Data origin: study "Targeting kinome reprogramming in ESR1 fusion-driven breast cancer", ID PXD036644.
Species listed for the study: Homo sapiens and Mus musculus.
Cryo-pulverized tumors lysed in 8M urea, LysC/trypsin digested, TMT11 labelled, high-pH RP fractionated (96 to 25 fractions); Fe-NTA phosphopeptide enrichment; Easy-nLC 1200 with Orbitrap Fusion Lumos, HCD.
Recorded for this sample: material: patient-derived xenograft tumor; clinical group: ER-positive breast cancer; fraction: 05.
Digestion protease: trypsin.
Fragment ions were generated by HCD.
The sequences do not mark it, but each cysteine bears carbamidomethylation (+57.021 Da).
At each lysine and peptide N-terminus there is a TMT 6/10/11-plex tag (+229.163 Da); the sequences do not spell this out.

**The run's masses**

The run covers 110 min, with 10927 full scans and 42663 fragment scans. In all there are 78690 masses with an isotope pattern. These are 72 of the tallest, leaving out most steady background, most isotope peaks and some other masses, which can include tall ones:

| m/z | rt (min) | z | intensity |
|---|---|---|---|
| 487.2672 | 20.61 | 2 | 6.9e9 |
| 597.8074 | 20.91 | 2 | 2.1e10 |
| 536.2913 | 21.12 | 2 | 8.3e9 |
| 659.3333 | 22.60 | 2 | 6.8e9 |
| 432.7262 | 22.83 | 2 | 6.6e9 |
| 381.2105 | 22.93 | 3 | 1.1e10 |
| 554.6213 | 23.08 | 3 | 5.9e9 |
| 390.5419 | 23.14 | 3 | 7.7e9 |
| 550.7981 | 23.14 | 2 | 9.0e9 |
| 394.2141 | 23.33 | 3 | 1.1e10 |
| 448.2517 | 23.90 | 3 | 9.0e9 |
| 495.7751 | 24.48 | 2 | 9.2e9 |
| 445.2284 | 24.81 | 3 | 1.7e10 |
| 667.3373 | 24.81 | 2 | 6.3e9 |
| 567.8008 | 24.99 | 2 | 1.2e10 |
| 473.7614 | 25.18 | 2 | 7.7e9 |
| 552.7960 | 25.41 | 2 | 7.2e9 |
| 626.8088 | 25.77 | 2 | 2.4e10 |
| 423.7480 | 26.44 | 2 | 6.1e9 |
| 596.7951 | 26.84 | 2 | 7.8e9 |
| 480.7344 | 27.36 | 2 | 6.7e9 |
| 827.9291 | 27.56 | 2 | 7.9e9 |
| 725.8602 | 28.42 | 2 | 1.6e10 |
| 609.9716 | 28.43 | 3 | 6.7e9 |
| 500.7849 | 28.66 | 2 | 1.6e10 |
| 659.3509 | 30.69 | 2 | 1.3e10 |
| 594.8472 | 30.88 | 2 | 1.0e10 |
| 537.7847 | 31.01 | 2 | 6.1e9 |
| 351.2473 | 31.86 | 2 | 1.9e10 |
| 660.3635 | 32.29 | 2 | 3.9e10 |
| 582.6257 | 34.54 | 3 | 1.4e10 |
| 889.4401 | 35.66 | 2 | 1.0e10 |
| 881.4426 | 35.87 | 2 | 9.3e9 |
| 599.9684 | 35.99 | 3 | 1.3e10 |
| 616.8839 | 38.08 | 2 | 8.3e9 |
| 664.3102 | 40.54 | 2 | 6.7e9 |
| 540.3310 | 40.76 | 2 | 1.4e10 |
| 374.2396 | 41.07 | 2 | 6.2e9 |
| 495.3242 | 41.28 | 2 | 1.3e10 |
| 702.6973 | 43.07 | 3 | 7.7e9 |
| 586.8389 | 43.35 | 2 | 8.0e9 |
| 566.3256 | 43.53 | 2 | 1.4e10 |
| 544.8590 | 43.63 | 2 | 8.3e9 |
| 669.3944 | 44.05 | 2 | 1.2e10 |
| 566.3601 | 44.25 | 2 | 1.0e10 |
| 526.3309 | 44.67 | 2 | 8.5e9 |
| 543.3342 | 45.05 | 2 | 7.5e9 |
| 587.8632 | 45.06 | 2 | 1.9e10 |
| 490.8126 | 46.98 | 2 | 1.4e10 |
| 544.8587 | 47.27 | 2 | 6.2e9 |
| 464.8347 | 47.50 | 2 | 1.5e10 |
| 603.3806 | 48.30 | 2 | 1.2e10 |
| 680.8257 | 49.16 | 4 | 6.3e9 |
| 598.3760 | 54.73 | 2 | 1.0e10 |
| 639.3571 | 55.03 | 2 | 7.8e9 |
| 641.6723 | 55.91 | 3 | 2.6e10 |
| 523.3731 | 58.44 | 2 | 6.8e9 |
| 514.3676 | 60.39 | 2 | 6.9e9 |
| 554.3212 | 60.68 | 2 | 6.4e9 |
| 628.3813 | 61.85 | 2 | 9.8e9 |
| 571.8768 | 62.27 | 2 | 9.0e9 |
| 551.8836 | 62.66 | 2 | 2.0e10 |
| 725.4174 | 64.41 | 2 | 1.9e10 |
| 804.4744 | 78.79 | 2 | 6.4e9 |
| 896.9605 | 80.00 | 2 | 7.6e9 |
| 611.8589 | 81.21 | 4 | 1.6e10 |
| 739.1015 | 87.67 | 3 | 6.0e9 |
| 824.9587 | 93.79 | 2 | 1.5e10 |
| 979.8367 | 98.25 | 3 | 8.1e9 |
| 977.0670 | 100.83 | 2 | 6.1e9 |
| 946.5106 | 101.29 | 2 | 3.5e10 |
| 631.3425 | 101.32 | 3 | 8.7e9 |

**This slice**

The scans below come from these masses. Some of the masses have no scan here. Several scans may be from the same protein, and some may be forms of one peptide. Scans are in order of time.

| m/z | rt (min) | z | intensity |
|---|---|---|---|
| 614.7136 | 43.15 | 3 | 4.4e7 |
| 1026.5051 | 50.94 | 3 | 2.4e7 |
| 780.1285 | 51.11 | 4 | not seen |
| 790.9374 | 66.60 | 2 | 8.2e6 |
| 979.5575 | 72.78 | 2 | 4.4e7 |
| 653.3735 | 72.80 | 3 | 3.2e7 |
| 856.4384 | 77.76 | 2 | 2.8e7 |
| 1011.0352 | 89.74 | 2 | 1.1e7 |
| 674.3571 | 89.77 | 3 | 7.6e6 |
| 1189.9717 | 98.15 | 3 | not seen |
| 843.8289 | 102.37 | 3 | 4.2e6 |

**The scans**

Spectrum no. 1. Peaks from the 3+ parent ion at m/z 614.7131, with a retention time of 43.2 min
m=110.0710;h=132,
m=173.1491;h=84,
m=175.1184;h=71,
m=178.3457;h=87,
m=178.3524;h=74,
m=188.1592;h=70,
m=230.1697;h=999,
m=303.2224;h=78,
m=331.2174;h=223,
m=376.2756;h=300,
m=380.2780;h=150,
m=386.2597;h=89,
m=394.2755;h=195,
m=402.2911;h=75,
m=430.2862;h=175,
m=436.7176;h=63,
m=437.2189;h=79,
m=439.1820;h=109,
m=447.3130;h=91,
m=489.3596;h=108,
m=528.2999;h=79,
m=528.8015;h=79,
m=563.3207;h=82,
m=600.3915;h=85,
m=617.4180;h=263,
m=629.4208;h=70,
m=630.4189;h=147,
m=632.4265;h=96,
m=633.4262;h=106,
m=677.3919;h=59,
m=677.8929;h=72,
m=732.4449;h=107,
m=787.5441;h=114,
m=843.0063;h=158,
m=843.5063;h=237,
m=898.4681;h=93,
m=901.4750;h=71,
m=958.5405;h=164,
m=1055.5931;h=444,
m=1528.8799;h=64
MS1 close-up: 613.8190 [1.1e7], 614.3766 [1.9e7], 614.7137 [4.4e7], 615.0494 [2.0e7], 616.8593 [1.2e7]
Interpretation: TVKPPEDQLK
Assignment confidence: 99%
Other candidates: none in contention
Fragment annotation: 230.17 -> tag ion; 303.22 -> a1; 331.22 -> b1; 376.28 -> y1; 394.28 -> b3^2; 402.29 -> a2; 430.29 -> b2; 439.18 -> internal-PPED; 489.36 -> y2; 528.30 -> y7^2; 528.80 -> y7^2 isotope; 600.39 -> y3-NH3; 617.42 -> y3; 677.39 -> b8^2; 677.89 -> b8^2 isotope; 732.44 -> y4; 787.54 -> b3; 958.54 -> y6; 1055.59 -> y7

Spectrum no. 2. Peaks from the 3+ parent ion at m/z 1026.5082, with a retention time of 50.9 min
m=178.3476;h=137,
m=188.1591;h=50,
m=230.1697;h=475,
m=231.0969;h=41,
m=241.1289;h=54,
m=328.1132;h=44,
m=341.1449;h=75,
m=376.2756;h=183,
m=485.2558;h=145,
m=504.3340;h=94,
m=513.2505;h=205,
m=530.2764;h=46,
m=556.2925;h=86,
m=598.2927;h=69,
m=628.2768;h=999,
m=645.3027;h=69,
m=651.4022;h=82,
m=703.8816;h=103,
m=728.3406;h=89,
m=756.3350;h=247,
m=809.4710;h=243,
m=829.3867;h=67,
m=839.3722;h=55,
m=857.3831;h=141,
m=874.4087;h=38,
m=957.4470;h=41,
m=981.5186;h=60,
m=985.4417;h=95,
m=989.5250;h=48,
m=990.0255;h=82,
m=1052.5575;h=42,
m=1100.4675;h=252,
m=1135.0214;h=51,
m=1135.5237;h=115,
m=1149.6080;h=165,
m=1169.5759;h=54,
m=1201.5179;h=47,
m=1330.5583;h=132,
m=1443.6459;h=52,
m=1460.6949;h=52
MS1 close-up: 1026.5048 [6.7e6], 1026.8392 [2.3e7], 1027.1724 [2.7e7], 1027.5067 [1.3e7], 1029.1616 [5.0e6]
Interpretation: D(-h2o)GEDQTQDTELVETRPAGDGTFQK
Assignment confidence: 80%
Other candidates: DGE(-h2o)DQTQDTELVETRPAGDGTFQK (5%)
Localization is not certain.
Fragment annotation for the leading candidate: 230.17 -> tag ion; 231.10 -> internal-TE; 341.14 -> internal-PAGD; 376.28 -> y1; 485.26 -> a3; 504.33 -> y2; 513.25 -> b3; 628.28 -> b4; 651.40 -> y3; 703.88 -> y11^2; 728.34 -> a5; 756.34 -> b5; 809.47 -> y5; 829.39 -> a6; 839.37 -> b6-H2O; 857.38 -> b6; 957.45 -> a7; 981.52 -> y7; 985.44 -> b7; 989.53 -> y16^2; 990.03 -> y16^2 isotope; 1052.56 -> y8; 1100.47 -> b8; 1135.02 -> b19^2; 1135.52 -> b19^2 isotope; 1149.61 -> y9; 1201.52 -> b9; 1330.56 -> b10; 1443.65 -> b11

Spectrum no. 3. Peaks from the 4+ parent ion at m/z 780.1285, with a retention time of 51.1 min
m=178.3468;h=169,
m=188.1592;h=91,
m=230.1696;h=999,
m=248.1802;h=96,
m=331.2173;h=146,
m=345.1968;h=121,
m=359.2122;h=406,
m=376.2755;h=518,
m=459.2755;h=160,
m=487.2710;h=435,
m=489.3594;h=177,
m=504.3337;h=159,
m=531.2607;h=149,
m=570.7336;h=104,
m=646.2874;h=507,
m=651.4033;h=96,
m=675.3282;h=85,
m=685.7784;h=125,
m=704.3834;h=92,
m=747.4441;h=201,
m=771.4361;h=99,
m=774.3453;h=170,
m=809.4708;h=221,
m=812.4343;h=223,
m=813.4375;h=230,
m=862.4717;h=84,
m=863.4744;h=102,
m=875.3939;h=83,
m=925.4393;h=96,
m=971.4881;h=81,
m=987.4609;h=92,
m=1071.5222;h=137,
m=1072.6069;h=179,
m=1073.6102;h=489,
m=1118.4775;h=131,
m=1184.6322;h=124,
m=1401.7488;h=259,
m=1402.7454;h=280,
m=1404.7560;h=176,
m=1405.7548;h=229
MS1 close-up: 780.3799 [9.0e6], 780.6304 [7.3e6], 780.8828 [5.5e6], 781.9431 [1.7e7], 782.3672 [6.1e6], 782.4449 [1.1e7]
Interpretation: DGEDQTQDTELVETRPAGDGTFQK with a sodium ion in place of a proton (+21.982 Da) (unlocalised)
Assignment confidence: 40%
Other candidates: none in contention
Fragment annotation: 230.17 -> tag ion; 345.20 -> b1; 376.28 -> y1; 504.33 -> y2; 531.26 -> b3; 646.29 -> b4; 651.40 -> y3; 774.35 -> b5; 809.47 -> y5; 875.39 -> b6; 1118.48 -> b8

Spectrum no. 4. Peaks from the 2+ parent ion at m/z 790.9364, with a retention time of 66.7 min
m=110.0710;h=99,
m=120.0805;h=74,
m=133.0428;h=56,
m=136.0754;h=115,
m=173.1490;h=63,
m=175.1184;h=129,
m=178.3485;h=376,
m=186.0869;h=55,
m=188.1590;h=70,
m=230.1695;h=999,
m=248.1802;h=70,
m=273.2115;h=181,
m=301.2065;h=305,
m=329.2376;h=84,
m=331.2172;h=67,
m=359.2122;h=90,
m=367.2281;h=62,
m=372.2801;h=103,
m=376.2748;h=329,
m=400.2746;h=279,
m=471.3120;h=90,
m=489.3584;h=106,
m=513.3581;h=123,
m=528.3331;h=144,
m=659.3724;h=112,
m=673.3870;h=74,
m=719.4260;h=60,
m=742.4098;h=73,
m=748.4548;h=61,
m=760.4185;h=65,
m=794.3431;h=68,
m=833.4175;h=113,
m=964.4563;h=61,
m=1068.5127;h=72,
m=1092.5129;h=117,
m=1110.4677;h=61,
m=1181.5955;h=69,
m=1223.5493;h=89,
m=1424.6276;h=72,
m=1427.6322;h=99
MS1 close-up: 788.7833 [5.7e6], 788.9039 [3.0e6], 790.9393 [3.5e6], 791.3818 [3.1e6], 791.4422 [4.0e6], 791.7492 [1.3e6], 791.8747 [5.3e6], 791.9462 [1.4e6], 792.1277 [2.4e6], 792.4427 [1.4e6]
Interpretation: AVLCCMQLK
Assignment confidence: 99%
Other candidates: none in contention
Fragment annotation: 133.04 -> Imm-C(cam); 230.17 -> tag ion; 273.21 -> a1; 301.21 -> b1; 372.28 -> a2; 376.27 -> y1; 400.27 -> b2; 489.36 -> y2; 513.36 -> b3; 673.39 -> b4; 748.45 -> y4; 833.42 -> b5; 964.46 -> b6; 1068.51 -> y6; 1092.51 -> b7; 1181.60 -> y7

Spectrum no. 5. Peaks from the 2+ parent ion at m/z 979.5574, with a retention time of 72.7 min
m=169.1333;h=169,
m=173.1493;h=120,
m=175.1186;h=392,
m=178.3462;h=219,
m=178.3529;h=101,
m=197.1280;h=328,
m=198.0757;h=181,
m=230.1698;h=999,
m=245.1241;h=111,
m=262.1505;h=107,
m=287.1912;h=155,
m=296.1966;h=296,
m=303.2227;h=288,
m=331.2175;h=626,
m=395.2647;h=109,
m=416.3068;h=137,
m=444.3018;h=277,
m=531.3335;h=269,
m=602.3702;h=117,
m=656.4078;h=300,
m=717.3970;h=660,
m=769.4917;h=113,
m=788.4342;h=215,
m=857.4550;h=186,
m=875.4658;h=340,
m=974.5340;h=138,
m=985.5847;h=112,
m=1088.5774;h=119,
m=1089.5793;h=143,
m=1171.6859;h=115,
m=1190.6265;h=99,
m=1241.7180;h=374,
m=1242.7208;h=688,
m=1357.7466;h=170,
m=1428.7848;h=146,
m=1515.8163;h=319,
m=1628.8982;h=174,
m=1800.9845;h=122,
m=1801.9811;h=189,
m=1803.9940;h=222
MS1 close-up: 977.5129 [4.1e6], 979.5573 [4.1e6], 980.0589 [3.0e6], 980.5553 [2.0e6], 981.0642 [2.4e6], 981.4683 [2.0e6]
Interpretation: TLSADASVNTLPVVVSR
Assignment confidence: 99%
Other candidates: none in contention
Fragment annotation: 169.13 -> internal-PV-CO; 175.12 -> y1; 197.13 -> internal-PV; 230.17 -> tag ion; 245.12 -> y2-NH3; 262.15 -> y2; 296.20 -> internal-PVV; 303.22 -> a1; 331.22 -> b1; 395.26 -> internal-PVVV; 416.31 -> a2; 444.30 -> b2; 531.33 -> b3; 602.37 -> b4; 656.41 -> y6; 717.40 -> b5; 769.49 -> y7; 788.43 -> b6; 857.46 -> b7-H2O; 875.47 -> b7; 974.53 -> b8; 1088.58 -> b9; 1089.58 -> b9 isotope; 1241.72 -> y12

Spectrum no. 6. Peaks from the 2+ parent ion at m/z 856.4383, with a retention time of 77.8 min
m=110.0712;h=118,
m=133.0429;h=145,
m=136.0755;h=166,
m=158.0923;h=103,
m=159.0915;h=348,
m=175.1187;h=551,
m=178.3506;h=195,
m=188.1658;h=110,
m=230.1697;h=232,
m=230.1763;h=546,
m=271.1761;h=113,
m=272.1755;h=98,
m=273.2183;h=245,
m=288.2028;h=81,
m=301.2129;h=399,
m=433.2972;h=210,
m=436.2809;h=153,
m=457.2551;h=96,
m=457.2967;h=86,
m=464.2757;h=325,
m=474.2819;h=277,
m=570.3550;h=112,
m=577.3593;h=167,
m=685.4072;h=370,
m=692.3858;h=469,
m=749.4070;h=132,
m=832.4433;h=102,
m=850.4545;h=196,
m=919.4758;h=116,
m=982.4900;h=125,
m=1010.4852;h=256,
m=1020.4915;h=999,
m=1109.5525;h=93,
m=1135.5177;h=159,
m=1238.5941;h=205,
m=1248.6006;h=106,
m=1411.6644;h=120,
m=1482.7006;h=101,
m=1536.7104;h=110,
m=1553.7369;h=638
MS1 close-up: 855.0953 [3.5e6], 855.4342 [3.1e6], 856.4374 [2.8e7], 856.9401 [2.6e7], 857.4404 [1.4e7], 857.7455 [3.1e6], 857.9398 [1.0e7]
Interpretation: AYLDGTCVEWLR
Assignment confidence: 99%
Other candidates: none in contention
Fragment annotation: 133.04 -> Imm-C(cam); 136.08 -> Imm-Y; 158.09 -> y1-NH3; 159.09 -> Imm-W; 175.12 -> y1; 230.17 -> tag ion; 271.18 -> y2-NH3; 288.20 -> y2; 301.21 -> b1; 436.28 -> a2; 457.26 -> y3-NH3; 464.28 -> b2; 474.28 -> y3; 577.36 -> b3; 692.39 -> b4; 749.41 -> b5; 832.44 -> b6-H2O; 850.45 -> b6; 982.49 -> a7; 1010.49 -> b7; 1020.49 -> y8; 1109.55 -> b8; 1135.52 -> y9; 1238.59 -> b9; 1248.60 -> y10; 1411.66 -> y11

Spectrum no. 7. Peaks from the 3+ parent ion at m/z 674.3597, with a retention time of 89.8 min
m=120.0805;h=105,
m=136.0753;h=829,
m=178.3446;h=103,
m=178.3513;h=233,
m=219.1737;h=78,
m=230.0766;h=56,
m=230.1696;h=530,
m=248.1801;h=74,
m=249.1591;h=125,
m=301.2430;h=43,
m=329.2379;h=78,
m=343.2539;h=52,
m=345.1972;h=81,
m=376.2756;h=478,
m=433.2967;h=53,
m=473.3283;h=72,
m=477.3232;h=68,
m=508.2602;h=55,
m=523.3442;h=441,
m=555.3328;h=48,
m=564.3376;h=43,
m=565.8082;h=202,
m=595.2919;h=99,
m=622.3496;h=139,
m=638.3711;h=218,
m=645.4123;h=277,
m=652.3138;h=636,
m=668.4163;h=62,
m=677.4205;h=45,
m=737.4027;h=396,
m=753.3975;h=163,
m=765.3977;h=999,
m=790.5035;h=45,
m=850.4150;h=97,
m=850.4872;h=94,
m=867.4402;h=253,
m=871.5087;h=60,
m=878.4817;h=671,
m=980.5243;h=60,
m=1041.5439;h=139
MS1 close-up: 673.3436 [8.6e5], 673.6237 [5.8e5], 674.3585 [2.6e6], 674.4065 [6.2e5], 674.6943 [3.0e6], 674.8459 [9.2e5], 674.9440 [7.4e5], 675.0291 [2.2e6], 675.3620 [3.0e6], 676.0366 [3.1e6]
Interpretation: DYSGLLYLNDDFK
Assignment confidence: 99%
Other candidates: none in contention
Fragment annotation: 120.08 -> Imm-F; 136.08 -> Imm-Y; 230.08 -> internal-ND; 230.17 -> tag ion; 345.20 -> b1; 376.28 -> y1; 508.26 -> b2; 523.34 -> y2; 595.29 -> b3; 638.37 -> y3; 652.31 -> b4; 737.40 -> a5; 753.40 -> y4; 765.40 -> b5; 850.42 -> y5-NH3; 850.49 -> a6; 867.44 -> y5; 878.48 -> b6; 980.52 -> y6; 1041.54 -> b7

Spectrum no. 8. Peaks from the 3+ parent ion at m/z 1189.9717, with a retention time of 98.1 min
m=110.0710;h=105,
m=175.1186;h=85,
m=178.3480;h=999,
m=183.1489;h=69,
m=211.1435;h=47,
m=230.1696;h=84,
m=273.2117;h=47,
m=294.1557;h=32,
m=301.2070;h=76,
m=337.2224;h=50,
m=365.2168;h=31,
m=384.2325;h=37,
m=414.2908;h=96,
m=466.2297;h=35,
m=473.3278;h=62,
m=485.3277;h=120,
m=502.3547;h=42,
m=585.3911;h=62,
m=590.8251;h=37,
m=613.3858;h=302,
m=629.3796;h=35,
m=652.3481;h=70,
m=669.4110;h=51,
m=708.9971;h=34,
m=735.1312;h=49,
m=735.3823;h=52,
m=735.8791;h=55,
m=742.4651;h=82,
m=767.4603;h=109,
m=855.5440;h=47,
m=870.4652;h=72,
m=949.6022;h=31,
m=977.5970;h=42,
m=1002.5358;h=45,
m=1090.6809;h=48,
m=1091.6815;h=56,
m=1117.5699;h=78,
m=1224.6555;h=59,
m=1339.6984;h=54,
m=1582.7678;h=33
Interpretation: AIAQPGPILPSHLNSFIDENPSGLPIGEALDR
Assignment confidence: 90%
Other candidates: none in contention
Fragment annotation: 110.07 -> Imm-H; 175.12 -> y1; 230.17 -> tag ion; 273.21 -> a1; 301.21 -> b1; 365.22 -> internal-PGPI; 414.29 -> b2; 485.33 -> b3; 585.39 -> a4; 613.39 -> b4; 767.46 -> b6; 870.47 -> y8; 949.60 -> a8; 977.60 -> b8; 1090.68 -> b9; 1091.68 -> b9 isotope; 1224.66 -> y12; 1582.77 -> y15

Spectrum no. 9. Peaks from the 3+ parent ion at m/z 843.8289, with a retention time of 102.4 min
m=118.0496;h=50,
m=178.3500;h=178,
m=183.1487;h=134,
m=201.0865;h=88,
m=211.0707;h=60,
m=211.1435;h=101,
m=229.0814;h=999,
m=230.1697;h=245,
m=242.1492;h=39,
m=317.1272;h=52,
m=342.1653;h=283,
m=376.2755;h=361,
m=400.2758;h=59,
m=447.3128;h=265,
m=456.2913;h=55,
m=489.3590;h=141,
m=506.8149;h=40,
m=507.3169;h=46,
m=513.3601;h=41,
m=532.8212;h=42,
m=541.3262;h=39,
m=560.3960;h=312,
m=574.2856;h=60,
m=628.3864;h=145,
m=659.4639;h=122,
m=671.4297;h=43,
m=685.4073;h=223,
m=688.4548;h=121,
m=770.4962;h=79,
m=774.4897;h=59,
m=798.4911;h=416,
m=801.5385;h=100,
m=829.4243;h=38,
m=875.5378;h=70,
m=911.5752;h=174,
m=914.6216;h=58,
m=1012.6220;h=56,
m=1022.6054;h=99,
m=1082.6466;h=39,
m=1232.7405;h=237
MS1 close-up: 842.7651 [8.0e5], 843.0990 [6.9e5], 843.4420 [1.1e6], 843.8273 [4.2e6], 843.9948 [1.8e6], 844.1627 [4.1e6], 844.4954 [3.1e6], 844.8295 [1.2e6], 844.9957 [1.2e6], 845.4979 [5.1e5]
Interpretation: AVLDGLLTSAECGVLLQLAK
Assignment confidence: 99%
Other candidates: none in contention
Fragment annotation: 201.09 -> internal-AE; 230.17 -> tag ion; 242.15 -> internal-LQ; 317.13 -> internal-CGV; 376.28 -> y1; 400.28 -> b2; 447.31 -> y2; 513.36 -> b3; 560.40 -> y3; 628.39 -> b4; 671.43 -> y4-NH3; 685.41 -> b5; 688.45 -> y4; 770.50 -> a6; 798.49 -> b6; 801.54 -> y5; 911.58 -> b7; 914.62 -> y6; 1012.62 -> b8

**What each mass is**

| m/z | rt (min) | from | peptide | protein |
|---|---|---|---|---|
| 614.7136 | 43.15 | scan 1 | TVKPPEDQLK | HELZ |
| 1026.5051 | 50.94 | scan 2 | D(-h2o)GEDQTQDTELVETRPAGDGTFQK (site uncertain) | HLA-A (or a close relative) |
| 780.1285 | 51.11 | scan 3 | DGEDQTQDTELVETRPAGDGTFQK plus a sodium ion in place of a proton (+21.982 Da), site not determined (only a guess) | HLA-A (or a close relative), if the peptide is right |
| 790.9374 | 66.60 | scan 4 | AVLCCMQLK | HELZ |
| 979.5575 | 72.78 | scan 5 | TLSADASVNTLPVVVSR | LARP4B |
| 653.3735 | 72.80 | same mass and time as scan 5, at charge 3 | TLSADASVNTLPVVVSR | LARP4B |
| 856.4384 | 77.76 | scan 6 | AYLDGTCVEWLR | HLA-A |
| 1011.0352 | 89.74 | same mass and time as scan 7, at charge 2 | DYSGLLYLNDDFK | P3h3 |
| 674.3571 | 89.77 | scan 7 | DYSGLLYLNDDFK | P3h3 |
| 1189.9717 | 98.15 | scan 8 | AIAQPGPILPSHLNSFIDENPSGLPIGEALDR | HELZ |
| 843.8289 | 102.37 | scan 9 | AVLDGLLTSAECGVLLQLAK | P3h3 |

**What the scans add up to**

- Scans 1, 4 and 8: 3 peptides of Probable helicase with zinc finger domain (HELZ, P42694). These scans cover residues 97-105, 1467-1498 and 1836-1845 of its 1942 residues.
- Scans 2 and 6: 2 peptides of HLA class I histocompatibility antigen, A alpha chain (HLA-A, P04439). These scans cover residues 182-193 and 244-267 of its 365 residues. 1 of the peptides could also come from a close relative. Scan 3 may belong here too.
- Scans 7 and 9: 2 peptides of Prolyl 3-hydroxylase 3 (P3h3, Q8CG70, Mus musculus). These scans cover residues 463-482 and 604-616 of its 732 residues.